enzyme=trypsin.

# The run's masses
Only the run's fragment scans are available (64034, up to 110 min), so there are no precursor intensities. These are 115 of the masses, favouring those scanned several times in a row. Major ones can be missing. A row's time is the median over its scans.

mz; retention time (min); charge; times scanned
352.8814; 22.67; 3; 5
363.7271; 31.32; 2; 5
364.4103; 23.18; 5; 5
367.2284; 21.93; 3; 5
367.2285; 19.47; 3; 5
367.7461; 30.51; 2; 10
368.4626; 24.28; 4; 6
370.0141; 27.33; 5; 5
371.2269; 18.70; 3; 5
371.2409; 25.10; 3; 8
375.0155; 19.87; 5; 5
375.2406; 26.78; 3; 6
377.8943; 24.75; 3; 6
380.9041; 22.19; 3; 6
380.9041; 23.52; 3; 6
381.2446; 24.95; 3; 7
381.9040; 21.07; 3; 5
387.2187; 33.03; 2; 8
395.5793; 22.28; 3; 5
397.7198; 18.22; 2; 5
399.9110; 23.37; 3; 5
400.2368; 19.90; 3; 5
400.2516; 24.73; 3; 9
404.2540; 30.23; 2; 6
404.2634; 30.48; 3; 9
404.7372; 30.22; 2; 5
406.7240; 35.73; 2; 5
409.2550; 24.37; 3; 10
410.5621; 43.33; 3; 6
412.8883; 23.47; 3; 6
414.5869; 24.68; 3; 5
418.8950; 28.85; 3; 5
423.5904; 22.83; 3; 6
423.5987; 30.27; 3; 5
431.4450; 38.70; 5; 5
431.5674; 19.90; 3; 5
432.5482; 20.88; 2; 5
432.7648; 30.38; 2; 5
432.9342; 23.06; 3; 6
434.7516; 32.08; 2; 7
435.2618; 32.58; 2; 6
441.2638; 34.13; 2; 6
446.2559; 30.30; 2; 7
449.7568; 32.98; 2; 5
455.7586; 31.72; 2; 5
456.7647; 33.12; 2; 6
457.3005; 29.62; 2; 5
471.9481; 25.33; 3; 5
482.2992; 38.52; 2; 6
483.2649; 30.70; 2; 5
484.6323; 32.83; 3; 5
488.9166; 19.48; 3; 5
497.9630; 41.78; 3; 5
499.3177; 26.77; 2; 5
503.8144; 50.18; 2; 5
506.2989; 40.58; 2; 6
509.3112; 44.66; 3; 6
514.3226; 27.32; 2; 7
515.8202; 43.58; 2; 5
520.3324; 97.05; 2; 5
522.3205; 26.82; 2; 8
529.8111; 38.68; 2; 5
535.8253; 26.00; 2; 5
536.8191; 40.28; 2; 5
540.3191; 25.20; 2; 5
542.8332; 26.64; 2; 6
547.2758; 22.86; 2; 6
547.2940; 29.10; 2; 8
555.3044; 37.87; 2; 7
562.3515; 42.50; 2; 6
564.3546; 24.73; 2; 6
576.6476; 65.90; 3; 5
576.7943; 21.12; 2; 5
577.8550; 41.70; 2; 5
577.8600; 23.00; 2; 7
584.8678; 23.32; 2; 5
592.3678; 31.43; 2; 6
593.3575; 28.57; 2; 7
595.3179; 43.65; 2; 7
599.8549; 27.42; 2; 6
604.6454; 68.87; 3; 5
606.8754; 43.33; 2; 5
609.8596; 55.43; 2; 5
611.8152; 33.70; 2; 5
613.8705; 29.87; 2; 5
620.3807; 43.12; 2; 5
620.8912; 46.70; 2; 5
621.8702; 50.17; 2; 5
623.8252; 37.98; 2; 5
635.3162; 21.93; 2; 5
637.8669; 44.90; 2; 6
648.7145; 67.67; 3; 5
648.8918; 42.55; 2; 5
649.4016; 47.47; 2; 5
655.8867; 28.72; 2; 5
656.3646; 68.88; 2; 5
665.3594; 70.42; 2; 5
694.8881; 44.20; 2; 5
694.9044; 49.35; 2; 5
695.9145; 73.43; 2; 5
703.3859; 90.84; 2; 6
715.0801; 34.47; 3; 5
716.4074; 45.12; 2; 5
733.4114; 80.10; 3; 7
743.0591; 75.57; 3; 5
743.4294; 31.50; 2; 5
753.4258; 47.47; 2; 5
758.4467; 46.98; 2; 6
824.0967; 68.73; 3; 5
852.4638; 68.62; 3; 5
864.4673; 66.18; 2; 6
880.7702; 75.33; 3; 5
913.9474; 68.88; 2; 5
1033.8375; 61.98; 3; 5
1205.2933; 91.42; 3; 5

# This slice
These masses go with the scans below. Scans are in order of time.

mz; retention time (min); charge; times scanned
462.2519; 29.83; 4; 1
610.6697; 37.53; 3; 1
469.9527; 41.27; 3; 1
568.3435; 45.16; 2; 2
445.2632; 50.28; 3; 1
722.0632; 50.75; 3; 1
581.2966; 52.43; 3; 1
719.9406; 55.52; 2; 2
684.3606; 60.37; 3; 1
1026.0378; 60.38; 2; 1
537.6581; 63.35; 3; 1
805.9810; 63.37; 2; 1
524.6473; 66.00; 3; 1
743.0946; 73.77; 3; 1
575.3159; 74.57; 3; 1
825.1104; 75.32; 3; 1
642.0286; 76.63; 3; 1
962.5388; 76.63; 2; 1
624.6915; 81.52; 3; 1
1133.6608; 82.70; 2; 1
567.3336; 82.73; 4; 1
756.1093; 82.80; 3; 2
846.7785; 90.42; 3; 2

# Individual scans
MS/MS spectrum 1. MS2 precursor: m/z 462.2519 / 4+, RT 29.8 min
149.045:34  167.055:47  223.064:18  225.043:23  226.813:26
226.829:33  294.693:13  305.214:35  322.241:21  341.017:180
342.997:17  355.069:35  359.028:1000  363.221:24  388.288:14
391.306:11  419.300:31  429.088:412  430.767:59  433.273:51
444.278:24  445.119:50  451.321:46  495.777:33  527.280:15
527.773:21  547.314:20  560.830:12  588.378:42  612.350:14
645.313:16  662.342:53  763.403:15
Ions assigned:
- 451.321: y1
- 588.378: y2
- 294.693: y2^2
- 363.221: y3^2
- 433.273: b1
- 547.314: b2
- 662.342: b3
- 527.773: y6-NH3^2
- 645.313: b3-NH3
- 305.214: cleaved tag
Sequence: [TMTpro]-QNDLQAM[Oxidation]HHK[TMTpro]
How sure: probable

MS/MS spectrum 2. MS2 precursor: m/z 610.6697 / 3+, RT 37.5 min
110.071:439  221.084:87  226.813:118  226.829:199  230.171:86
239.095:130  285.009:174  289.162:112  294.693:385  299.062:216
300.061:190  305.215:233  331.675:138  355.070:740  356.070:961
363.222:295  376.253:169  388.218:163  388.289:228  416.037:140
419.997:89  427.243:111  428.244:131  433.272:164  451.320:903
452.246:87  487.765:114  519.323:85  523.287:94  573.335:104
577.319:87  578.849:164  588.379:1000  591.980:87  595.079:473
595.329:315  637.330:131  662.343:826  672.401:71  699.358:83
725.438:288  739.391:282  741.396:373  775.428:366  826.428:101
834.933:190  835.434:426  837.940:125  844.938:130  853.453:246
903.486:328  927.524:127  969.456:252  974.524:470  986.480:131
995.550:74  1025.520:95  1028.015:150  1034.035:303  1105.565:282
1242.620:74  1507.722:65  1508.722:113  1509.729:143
Compared with scan 1, this peptide measures about 15.99 Da lighter. The peaks in common include scan 1's b1, b3, y1, y2, y2^2 and y3^2.
Ions assigned:
- 451.320: y1
- 588.379: y2
- 294.693: y2^2
- 725.438: y3
- 363.222: y3^2
- 927.524: y5
- 433.272: b1
- 662.343: b3
- 775.428: b4
- 903.486: b5
- 974.524: b6
- 1105.565: b7
- 1242.620: b8
- 519.323: a2
- 110.071: imm H
- 305.215: cleaved tag
Sequence: [TMTpro]-QNDLQAMHHK[TMTpro]
How sure: confident

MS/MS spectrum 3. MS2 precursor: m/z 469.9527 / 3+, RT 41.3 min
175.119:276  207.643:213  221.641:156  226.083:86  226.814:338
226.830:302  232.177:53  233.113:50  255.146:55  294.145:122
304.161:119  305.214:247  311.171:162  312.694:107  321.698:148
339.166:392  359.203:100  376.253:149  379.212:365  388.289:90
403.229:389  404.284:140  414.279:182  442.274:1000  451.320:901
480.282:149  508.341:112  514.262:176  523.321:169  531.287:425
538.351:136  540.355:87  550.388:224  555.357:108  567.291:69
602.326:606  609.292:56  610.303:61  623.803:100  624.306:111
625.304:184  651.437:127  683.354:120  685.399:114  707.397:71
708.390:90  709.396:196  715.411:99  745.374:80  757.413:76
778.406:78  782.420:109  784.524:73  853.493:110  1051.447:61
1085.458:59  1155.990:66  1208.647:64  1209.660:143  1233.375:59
Ions assigned:
- 451.320: y1
- 550.388: y2
- 651.437: y3
- 853.493: y5
- 442.274: b1
- 221.641: b1^2
- 555.357: b2
- 321.698: b3^2
- 757.413: b4
- 379.212: b4^2
- 312.694: b3-H2O^2
- 414.279: a1
- 305.214: cleaved tag
Sequence: [TMTpro]-HISDTVK[TMTpro]
How sure: confident

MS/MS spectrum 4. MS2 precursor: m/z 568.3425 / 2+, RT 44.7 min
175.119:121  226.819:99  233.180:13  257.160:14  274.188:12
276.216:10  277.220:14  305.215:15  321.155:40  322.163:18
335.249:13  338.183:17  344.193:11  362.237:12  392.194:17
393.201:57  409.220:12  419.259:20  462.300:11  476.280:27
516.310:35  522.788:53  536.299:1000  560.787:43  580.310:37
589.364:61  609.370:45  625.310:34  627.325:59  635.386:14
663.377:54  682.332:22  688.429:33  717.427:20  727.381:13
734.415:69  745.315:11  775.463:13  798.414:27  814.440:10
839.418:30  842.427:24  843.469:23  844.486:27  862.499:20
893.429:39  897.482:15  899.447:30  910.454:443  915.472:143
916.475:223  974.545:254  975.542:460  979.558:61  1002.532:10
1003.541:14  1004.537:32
Ions assigned:
- 175.119: y1
- 274.188: y2
- 717.427: y7
- 419.259: b1
- 476.280: b2
- 589.364: b3
- 688.429: b4
- 775.463: b5
- 862.499: b6
- 257.160: y2-NH3
- 344.193: y3-NH3
- 844.486: b6-H2O
- 305.215: cleaved tag
Sequence: [TMTpro]-NGLVSSVR
How sure: probable

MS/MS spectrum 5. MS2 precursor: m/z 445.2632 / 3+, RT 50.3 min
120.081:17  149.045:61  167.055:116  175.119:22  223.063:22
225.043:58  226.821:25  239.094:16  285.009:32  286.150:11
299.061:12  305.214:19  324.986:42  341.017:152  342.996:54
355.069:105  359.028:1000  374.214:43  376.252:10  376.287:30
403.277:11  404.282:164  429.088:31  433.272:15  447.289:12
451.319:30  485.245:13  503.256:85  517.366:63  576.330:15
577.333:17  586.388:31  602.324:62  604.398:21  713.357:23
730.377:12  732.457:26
Ions assigned:
- 175.119: y1
- 374.214: y3
- 503.256: y4
- 602.324: y5
- 730.377: y6
- 404.282: b1
- 517.366: b2
- 604.398: b3
- 732.457: b4
- 286.150: y2-NH3
- 485.245: y4-H2O
- 713.357: y6-NH3
- 586.388: b3-H2O
- 376.287: a1
- 305.214: cleaved tag
Sequence: [TMTpro]-VISQVEAQR
How sure: confident

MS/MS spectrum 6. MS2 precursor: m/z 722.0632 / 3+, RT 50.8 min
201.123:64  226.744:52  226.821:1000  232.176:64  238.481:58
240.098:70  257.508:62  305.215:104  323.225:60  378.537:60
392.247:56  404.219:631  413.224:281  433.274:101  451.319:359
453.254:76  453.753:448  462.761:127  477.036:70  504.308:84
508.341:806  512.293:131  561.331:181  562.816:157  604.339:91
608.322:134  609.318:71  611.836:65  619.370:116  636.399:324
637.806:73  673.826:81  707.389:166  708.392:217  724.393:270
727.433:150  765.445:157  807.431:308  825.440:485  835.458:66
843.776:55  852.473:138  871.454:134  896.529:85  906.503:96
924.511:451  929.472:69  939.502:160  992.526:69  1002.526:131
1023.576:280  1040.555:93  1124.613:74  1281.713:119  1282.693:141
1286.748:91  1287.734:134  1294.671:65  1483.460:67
Ions assigned:
- 451.319: y1
- 508.341: y2
- 636.399: y3
- 765.445: y4
- 852.473: y5
- 939.502: y6
- 1040.555: y7
- 433.274: b1
- 504.308: b2
- 561.331: b3
- 724.393: b4
- 825.440: b5
- 924.511: b6
- 1023.576: b7
- 1124.613: b8
- 619.370: y3-NH3
- 611.836: y9-H2O^2
- 807.431: b5-H2O
- 906.503: b6-H2O
- 201.123: int. TV
- 305.215: cleaved tag
Sequence: [TMTpro]-QAGYTVVTTSSEQGK[TMTpro]
How sure: confident

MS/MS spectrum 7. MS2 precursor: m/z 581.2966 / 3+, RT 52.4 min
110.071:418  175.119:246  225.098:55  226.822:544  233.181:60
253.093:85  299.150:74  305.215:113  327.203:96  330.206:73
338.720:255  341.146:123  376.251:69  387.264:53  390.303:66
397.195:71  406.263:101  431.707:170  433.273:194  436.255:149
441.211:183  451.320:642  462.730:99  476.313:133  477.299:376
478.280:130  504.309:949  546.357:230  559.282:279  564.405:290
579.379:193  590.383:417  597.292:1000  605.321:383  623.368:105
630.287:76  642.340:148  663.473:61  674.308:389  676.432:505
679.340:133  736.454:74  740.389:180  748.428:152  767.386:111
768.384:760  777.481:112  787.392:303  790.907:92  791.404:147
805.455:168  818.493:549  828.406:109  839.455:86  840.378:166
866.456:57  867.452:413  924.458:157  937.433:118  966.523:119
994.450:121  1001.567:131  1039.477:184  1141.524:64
Ions assigned:
- 175.119: y1
- 597.292: y5
- 299.150: y5^2
- 840.378: y8
- 937.433: y9
- 994.450: y10
- 1141.524: y11
- 376.251: b1
- 433.273: b2
- 504.309: b3
- 748.428: b5
- 805.455: b6
- 476.313: a3
- 341.146: int. PGAN[Deamidated]
- 110.071: imm H
- 305.215: cleaved tag
Sequence: [TMTpro]-AGAPFGPGAN[Deamidated]PMHGR
How sure: confident

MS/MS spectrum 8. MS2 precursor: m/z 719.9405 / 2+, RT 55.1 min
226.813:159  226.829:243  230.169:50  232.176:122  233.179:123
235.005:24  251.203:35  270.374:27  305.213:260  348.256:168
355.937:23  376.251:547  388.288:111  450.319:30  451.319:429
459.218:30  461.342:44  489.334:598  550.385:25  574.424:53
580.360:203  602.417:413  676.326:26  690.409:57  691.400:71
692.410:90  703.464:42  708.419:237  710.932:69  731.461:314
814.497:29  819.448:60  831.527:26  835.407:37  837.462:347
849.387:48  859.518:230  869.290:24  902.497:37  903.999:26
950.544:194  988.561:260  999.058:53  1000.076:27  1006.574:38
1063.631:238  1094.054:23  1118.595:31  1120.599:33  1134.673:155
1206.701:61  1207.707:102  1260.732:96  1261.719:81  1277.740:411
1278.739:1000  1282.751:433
Ions assigned:
- 451.319: y1
- 580.360: y2
- 708.419: y3
- 837.462: y4
- 950.544: y5
- 1063.631: y6
- 376.251: b1
- 489.334: b2
- 602.417: b3
- 731.461: b4
- 859.518: b5
- 988.561: b6
- 690.409: y3-H2O
- 819.448: y4-H2O
- 348.256: a1
- 461.342: a2
- 574.424: a3
- 703.464: a4
- 831.527: a5
- 710.932: precursor-H2O^2
- 305.213: cleaved tag
Sequence: [TMTpro]-ALIEQEK[TMTpro]
How sure: confident

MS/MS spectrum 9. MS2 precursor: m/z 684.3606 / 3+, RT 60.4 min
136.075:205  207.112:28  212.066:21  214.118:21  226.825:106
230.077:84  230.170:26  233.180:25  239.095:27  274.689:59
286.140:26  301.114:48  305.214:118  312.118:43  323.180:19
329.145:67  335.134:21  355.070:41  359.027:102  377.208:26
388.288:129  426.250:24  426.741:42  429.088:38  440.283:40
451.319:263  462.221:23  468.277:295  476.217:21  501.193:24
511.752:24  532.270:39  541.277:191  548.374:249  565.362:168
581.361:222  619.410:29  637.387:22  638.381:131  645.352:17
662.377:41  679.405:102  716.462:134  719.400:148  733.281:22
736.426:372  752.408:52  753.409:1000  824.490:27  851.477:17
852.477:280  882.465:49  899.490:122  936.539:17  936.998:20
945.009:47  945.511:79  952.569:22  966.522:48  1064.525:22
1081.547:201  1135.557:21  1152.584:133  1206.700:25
Ions assigned:
- 451.319: y1
- 565.362: y2
- 679.405: y3
- 736.426: y4
- 899.490: y5
- 468.277: b1
- 581.361: b2
- 638.381: b3
- 753.409: b4
- 852.477: b5
- 966.522: b6
- 1081.547: b7
- 1152.584: b8
- 662.377: y3-NH3
- 719.400: y4-NH3
- 882.465: y5-NH3
- 1064.525: b7-NH3
- 1135.557: b8-NH3
- 440.283: a1
- 214.118: int. VN
- 230.077: int. ND
- 286.140: int. LGD
- 301.114: int. NDA
- 329.145: int. DVN
- 335.134: int. YGN
- 136.075: imm Y
- 305.214: cleaved tag
Sequence: [TMTpro]-YLGDVNDAYGNNK[TMTpro]
How sure: confident

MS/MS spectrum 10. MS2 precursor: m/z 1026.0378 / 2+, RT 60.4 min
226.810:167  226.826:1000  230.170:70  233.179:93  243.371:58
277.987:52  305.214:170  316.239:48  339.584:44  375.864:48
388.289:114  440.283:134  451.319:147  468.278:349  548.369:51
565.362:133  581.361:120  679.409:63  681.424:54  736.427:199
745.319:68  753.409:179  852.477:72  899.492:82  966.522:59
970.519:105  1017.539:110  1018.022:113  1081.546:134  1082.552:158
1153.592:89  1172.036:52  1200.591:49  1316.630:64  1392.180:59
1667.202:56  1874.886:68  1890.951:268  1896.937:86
Same neutral mass as scan 9, at another charge and at about the same time. Recurring here: scan 9's b5, b6, b7, y1, y2, y3, y4 and y5.
Ions assigned:
- 451.319: y1
- 565.362: y2
- 679.409: y3
- 736.427: y4
- 899.492: y5
- 970.519: y6
- 468.278: b1
- 581.361: b2
- 753.409: b4
- 852.477: b5
- 966.522: b6
- 1081.546: b7
- 440.283: a1
- 305.214: cleaved tag
- 1082.552: b7 M+1
Sequence: [TMTpro]-YLGDVNDAYGNNK[TMTpro]
How sure: confident

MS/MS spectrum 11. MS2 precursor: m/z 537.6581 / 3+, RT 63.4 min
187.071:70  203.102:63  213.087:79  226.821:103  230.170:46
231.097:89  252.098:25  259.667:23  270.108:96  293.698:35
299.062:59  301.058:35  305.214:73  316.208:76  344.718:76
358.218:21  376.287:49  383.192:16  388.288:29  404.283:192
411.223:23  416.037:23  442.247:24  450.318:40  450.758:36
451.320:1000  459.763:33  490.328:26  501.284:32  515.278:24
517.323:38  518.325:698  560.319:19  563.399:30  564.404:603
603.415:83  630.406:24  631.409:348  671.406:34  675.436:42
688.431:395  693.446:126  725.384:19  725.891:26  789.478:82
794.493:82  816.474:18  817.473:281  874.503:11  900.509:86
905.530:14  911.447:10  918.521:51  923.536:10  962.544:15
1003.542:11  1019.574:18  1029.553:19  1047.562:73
Ions assigned:
- 451.320: y1
- 564.404: y2
- 693.446: y3
- 794.493: y4
- 923.536: y5
- 404.283: b1
- 518.325: b2
- 631.409: b3
- 688.431: b4
- 817.473: b5
- 918.521: b6
- 1047.562: b7
- 675.436: y3-H2O
- 905.530: y5-H2O
- 962.544: y6-H2O
- 671.406: b4-NH3
- 900.509: b6-H2O
- 1029.553: b7-H2O
- 376.287: a1
- 490.328: a2
- 603.415: a3
- 789.478: a5
- 1019.574: a7
- 187.071: int. GE
- 203.102: int. ET-CO
- 213.087: int. ET-H2O
- 231.097: int. ET
- 305.214: cleaved tag
Sequence: [TMTpro]-VNLGETEIK[TMTpro]
How sure: confident

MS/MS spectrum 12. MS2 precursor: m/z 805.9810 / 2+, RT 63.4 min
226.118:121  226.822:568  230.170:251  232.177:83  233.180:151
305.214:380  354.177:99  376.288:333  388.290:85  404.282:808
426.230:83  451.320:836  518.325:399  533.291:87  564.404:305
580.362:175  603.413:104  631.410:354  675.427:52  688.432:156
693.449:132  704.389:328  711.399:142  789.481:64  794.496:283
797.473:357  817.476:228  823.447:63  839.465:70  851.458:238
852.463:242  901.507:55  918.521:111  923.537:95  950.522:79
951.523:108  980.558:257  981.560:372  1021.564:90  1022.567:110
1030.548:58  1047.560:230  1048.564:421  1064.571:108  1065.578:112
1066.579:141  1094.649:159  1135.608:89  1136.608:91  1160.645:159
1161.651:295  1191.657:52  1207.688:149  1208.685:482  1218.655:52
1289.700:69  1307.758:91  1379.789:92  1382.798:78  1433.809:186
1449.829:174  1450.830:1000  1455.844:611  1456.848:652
The same neutral mass as scan 11, in a different charge state and at about the same time. Shared peaks include that scan's b5, b6, b7, y1, y2, y3, y4 and y5.
Ions assigned:
- 451.320: y1
- 564.404: y2
- 693.449: y3
- 794.496: y4
- 923.537: y5
- 980.558: y6
- 1207.688: y8
- 404.282: b1
- 518.325: b2
- 631.410: b3
- 688.432: b4
- 817.476: b5
- 918.521: b6
- 1047.560: b7
- 1160.645: b8
- 1030.548: b7-NH3
- 376.288: a1
- 603.413: a3
- 789.481: a5
- 797.473: precursor-NH3^2
- 305.214: cleaved tag
Sequence: [TMTpro]-VNLGETEIK[TMTpro]
How sure: confident
Likely also present: [TMTpro]-VDGQFVANPTPQQM[Oxidation]EK[TMTpro] [z=3] - y2 580.362, b4 704.389, b5 851.458, b6 950.522, b7 1021.564, b8 1135.608

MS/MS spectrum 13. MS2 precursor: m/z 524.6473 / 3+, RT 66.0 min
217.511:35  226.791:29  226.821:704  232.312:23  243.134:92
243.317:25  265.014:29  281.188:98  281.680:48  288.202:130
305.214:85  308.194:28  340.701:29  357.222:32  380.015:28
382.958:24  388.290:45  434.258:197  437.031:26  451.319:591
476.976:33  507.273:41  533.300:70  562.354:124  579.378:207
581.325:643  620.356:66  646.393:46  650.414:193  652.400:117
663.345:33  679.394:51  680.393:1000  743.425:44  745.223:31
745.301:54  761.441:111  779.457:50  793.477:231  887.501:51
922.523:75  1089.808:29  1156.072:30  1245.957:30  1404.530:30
Ions assigned:
- 451.319: y1
- 579.378: y2
- 650.414: y3
- 779.457: y4
- 434.258: b1
- 581.325: b2
- 680.393: b3
- 793.477: b4
- 922.523: b5
- 562.354: y2-NH3
- 281.680: y2-NH3^2
- 761.441: y4-H2O
- 652.400: a3
- 243.134: int. IE
- 305.214: cleaved tag
Sequence: [TMTpro]-EFVIEAQK[TMTpro]
How sure: confident

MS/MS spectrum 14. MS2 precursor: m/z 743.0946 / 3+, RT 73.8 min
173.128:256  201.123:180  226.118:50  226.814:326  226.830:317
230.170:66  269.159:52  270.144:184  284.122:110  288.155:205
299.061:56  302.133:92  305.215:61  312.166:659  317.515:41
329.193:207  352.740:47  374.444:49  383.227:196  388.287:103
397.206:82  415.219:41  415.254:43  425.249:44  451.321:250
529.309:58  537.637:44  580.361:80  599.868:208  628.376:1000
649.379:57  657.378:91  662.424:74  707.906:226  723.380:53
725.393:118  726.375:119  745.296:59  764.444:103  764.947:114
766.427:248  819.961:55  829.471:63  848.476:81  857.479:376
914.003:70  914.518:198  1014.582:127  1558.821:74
Ions assigned:
- 451.321: y1
- 580.361: y2
- 766.427: y4
- 599.868: y5^2
- 657.378: y6^2
- 707.906: y7^2
- 764.444: y8^2
- 857.479: y10^2
- 201.123: b2
- 288.155: b3
- 914.518: b9
- 819.961: y9-H2O^2
- 848.476: y10-H2O^2
- 270.144: b3-H2O
- 383.227: b4-H2O
- 173.128: a2
- 649.379: int. TDK[TMTpro]
- 305.215: cleaved tag
- 764.947: y8^2 M+1
Sequence: TVSLLGEITDK[TMTpro]GEEK[TMTpro]
How sure: confident

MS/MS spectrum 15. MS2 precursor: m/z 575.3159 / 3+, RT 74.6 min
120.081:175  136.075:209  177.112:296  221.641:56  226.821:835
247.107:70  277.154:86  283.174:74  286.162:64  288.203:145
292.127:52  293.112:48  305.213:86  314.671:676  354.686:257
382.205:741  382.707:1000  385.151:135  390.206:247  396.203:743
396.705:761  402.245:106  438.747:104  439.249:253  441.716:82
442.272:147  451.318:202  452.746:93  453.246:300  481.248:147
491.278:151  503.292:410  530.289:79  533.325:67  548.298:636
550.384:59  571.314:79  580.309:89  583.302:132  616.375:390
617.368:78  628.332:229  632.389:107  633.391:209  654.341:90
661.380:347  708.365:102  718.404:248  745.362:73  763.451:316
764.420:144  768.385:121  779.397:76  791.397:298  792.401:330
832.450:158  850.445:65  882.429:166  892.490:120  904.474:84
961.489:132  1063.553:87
Ions assigned:
- 288.203: y2
- 402.245: y3
- 503.292: y4
- 616.375: y5
- 763.451: y6
- 892.490: y7
- 1063.553: y9
- 491.278: b2
- 548.298: b3
- 661.380: b4
- 718.404: b5
- 832.450: b6
- 961.489: b7
- 580.309: y10-NH3^2
- 530.289: b3-H2O
- 633.391: a4
- 120.081: imm F
- 305.213: cleaved tag
Sequence: [TMTpro]-GEGLGNQ[Deamidated]FLTNIR
How sure: confident

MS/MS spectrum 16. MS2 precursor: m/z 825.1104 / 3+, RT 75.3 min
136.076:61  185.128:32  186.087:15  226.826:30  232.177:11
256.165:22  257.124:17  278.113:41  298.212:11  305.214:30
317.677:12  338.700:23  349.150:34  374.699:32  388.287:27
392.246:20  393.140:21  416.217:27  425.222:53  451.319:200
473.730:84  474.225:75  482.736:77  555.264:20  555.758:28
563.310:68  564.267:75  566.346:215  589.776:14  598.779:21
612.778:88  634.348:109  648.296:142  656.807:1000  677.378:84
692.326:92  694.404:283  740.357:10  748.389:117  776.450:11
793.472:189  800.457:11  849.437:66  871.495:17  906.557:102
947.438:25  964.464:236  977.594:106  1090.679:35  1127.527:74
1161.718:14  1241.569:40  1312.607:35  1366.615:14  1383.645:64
Ions assigned:
- 451.319: y1
- 566.346: y2
- 694.404: y3
- 793.472: y4
- 906.557: y5
- 977.594: y6
- 1090.679: y7
- 1161.718: y8
- 392.246: b1
- 563.310: b3
- 634.348: b4
- 748.389: b5
- 849.437: b6
- 964.464: b7
- 1127.527: b8
- 1241.569: b9
- 1312.607: b10
- 1383.645: b11
- 677.378: y3-NH3
- 338.700: y3-H2O^2
- 776.450: y4-NH3
- 947.438: b7-NH3
- 1366.615: b11-NH3
- 185.128: int. AI
- 186.087: int. NA
- 256.165: int. AAI
- 257.124: int. NAA
- 278.113: int. YN
- 298.212: int. IAL
- 349.150: int. YNA
- 393.140: int. DYN
- 136.076: imm Y
- 305.214: cleaved tag
Sequence: [TMTpro]-SGNANTDYNAAIALVQDK[TMTpro]
How sure: confident

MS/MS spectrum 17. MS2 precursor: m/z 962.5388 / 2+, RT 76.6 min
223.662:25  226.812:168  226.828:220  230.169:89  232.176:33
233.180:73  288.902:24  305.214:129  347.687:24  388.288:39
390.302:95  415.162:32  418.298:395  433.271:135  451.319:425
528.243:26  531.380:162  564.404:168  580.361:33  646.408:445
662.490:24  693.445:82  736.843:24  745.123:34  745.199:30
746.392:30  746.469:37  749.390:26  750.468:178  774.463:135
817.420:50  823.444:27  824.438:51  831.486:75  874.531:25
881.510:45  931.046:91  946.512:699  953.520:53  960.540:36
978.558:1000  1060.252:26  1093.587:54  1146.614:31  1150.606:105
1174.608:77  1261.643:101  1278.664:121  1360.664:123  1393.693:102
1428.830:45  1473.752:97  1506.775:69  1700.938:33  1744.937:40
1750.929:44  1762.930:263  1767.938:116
Ions assigned:
- 451.319: y1
- 564.404: y2
- 693.445: y3
- 750.468: y4
- 881.510: y5
- 978.558: y6
- 1093.587: y7
- 1150.606: y8
- 1278.664: y9
- 1393.693: y10
- 1506.775: y11
- 418.298: b1
- 531.380: b2
- 646.408: b3
- 774.463: b4
- 831.486: b5
- 946.512: b6
- 1174.608: b8
- 1360.664: b10
- 1473.752: b11
- 960.540: y6-H2O
- 1261.643: y9-NH3
- 390.302: a1
- 746.469: a4
- 1146.614: a8
- 415.162: int. PMGE
- 528.243: int. PMGEI
- 305.214: cleaved tag
Sequence: [TMTpro]-LLDQGDPMGEIK[TMTpro]
How sure: confident

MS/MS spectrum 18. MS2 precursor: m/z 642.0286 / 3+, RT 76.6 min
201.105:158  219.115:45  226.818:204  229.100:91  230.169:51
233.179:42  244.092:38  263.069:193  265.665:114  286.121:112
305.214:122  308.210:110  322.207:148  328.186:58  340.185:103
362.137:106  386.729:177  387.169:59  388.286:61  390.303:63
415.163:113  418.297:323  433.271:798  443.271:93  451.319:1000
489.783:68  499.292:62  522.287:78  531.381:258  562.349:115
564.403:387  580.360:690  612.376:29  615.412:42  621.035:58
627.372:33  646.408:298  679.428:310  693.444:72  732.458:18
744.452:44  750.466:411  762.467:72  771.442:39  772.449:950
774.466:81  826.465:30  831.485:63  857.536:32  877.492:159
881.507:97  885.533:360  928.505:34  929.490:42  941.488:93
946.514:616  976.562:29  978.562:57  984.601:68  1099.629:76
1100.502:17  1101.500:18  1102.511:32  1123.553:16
The same neutral mass as scan 17, in a different charge state and at about the same time. Shared peaks include that scan's b5, b6, y1, y2, y3, y4, y5 and y6.
Ions assigned:
- 451.319: y1
- 564.403: y2
- 693.444: y3
- 750.466: y4
- 881.507: y5
- 978.562: y6
- 489.783: y6^2
- 418.297: b1
- 531.381: b2
- 646.408: b3
- 774.466: b4
- 831.485: b5
- 946.514: b6
- 732.458: y4-H2O
- 928.505: b6-H2O
- 929.490: b6-NH3
- 390.303: a1
- 286.121: int. PMG
- 415.163: int. PMGE
- 305.214: cleaved tag
Sequence: [TMTpro]-LLDQGDPMGEIK[TMTpro]
How sure: confident
Likely also present: [TMTpro]-QPLELVDM[Oxidation]VEK[TMTpro] [z=3] - y2 580.360, y3 679.428, b4 772.449, y4 826.465, b5 885.533, y5 941.488, b6 984.601, b7 1099.629

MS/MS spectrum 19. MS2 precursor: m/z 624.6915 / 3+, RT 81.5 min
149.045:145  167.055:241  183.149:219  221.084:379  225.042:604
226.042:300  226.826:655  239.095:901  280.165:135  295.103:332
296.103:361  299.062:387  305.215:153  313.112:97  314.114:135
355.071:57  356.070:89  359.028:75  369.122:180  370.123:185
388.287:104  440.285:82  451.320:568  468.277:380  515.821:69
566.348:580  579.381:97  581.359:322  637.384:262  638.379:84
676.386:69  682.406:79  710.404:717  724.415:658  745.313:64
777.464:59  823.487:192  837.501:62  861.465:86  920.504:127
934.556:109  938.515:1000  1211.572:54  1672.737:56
Ions assigned:
- 451.320: y1
- 566.348: y2
- 637.384: y3
- 724.415: y4
- 837.501: y5
- 934.556: y6
- 468.277: b1
- 581.359: b2
- 710.404: b3
- 823.487: b4
- 938.515: b5
- 920.504: b5-H2O
- 440.285: a1
- 682.406: a3
- 305.215: cleaved tag
Sequence: [TMTpro]-YLEIDPLSADK[TMTpro]
How sure: confident

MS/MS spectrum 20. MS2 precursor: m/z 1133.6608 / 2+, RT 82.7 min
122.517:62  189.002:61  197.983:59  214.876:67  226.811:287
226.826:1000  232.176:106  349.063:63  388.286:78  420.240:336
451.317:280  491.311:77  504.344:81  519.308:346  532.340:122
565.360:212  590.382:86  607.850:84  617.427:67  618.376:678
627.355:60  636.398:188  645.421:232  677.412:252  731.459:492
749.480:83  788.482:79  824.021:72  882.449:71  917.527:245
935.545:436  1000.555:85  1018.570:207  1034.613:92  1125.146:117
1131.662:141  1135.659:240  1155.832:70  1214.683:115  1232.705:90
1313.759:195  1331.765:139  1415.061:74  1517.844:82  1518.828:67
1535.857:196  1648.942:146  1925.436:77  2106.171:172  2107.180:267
Ions assigned:
- 451.317: y1
- 565.360: y2
- 636.398: y3
- 749.480: y4
- 935.545: y6
- 1034.613: y7
- 1135.659: y8
- 1535.857: y12
- 1648.942: y13
- 420.240: b1
- 519.308: b2
- 618.376: b3
- 731.459: b4
- 788.482: b5
- 917.527: b6
- 1018.570: b7
- 1131.662: b8
- 1232.705: b9
- 1331.765: b10
- 1517.844: b12
- 1518.828: y12-NH3
- 1000.555: b7-H2O
- 1214.683: b9-H2O
- 1313.759: b10-H2O
- 491.311: a2
- 590.382: a3
- 1125.146: precursor-NH3^2
Sequence: [TMTpro]-DVVIGETITVGELANK[TMTpro]
How sure: confident

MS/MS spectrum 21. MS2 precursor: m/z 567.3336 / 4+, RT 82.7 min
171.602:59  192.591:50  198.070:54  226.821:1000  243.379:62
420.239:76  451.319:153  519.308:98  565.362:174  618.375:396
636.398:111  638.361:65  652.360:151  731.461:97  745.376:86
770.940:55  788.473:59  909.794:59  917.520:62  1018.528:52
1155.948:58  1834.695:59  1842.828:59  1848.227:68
Same neutral mass as scan 20, in a different charge state and at about the same time. Recurring here: that scan's b2, b3, b4, b5, b6, y1, y2 and y3.
Ions assigned:
- 451.319: y1
- 565.362: y2
- 636.398: y3
- 420.239: b1
- 519.308: b2
- 618.375: b3
- 731.461: b4
- 788.473: b5
- 917.520: b6
Sequence: [TMTpro]-DVVIGETITVGELANK[TMTpro]
How sure: confident

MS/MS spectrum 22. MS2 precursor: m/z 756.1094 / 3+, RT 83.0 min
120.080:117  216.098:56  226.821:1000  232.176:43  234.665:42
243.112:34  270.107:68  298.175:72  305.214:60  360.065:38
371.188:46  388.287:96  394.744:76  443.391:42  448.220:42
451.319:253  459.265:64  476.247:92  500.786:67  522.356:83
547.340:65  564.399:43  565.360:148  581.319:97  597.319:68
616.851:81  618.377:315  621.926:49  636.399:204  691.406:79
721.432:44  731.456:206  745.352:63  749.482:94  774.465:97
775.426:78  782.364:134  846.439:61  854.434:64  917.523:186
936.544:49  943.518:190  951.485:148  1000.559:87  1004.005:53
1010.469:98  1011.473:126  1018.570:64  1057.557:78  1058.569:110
Same neutral mass as scan 20, at another charge and at about the same time. Shared peaks include that scan's b3, b4, b6, b7, y1, y2, y3 and y4.
Ions assigned:
- 451.319: y1
- 565.360: y2
- 636.399: y3
- 749.482: y4
- 618.377: b3
- 731.456: b4
- 917.523: b6
- 1018.570: b7
- 1000.559: b7-H2O
- 371.188: int. GELA
- 305.214: cleaved tag
Sequence: [TMTpro]-DVVIGETITVGELANK[TMTpro]
How sure: confident

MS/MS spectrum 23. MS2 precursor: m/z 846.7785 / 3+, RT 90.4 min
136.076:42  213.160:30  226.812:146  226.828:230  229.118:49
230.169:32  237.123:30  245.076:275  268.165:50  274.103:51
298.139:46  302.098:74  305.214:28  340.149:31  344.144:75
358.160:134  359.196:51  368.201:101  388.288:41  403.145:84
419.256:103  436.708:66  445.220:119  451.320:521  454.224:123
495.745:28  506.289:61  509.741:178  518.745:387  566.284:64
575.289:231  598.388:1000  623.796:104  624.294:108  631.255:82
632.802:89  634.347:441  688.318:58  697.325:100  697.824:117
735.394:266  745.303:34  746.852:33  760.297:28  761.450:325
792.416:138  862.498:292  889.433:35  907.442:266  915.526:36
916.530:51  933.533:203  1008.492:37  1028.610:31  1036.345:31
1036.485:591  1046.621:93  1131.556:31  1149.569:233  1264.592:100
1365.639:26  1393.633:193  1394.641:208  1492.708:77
Ions assigned:
- 451.320: y1
- 598.388: y2
- 761.450: y3
- 862.498: y4
- 933.533: y5
- 1046.621: y6
- 419.256: b1
- 506.289: b2
- 634.347: b3
- 735.394: b4
- 792.416: b5
- 907.442: b6
- 1036.485: b7
- 1149.569: b8
- 1264.592: b9
- 1393.633: b10
- 1492.708: b11
- 915.526: y5-H2O
- 1028.610: y6-H2O
- 889.433: b6-H2O
- 1131.556: b8-H2O
- 1008.492: a7
- 1365.639: a10
- 213.160: int. VL
- 229.118: int. ID
- 245.076: int. DE
- 274.103: int. TGD
- 302.098: int. GDE
- 340.149: int. DEI-H2O
- 344.144: int. DEV
- 358.160: int. DEI
- 403.145: int. TGDE
- 136.076: imm Y
- 305.214: cleaved tag
- 1394.641: b10 M+1
Sequence: [TMTpro]-NSQTGDEIDEVLATYFK[TMTpro]
How sure: confident

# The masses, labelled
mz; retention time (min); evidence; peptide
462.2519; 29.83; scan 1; [TMTpro]-QNDLQAM[Oxidation]HHK[TMTpro]
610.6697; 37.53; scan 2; [TMTpro]-QNDLQAMHHK[TMTpro]
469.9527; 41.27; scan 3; [TMTpro]-HISDTVK[TMTpro]
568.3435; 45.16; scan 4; [TMTpro]-NGLVSSVR
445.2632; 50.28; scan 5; [TMTpro]-VISQVEAQR
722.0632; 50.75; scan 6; [TMTpro]-QAGYTVVTTSSEQGK[TMTpro]
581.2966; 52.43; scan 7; [TMTpro]-AGAPFGPGAN[Deamidated]PMHGR
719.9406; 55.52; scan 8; [TMTpro]-ALIEQEK[TMTpro]
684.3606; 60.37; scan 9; [TMTpro]-YLGDVNDAYGNNK[TMTpro]
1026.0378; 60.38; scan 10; [TMTpro]-YLGDVNDAYGNNK[TMTpro]
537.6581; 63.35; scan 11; [TMTpro]-VNLGETEIK[TMTpro]
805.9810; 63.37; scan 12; [TMTpro]-VNLGETEIK[TMTpro]
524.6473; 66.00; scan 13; [TMTpro]-EFVIEAQK[TMTpro]
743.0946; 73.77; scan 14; TVSLLGEITDK[TMTpro]GEEK[TMTpro]
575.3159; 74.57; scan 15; [TMTpro]-GEGLGNQ[Deamidated]FLTNIR
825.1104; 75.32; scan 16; [TMTpro]-SGNANTDYNAAIALVQDK[TMTpro]
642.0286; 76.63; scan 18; [TMTpro]-LLDQGDPMGEIK[TMTpro]
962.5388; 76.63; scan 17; [TMTpro]-LLDQGDPMGEIK[TMTpro]
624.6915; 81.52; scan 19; [TMTpro]-YLEIDPLSADK[TMTpro]
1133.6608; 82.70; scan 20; [TMTpro]-DVVIGETITVGELANK[TMTpro]
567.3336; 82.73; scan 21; [TMTpro]-DVVIGETITVGELANK[TMTpro]
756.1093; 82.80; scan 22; [TMTpro]-DVVIGETITVGELANK[TMTpro]
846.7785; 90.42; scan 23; [TMTpro]-NSQTGDEIDEVLATYFK[TMTpro]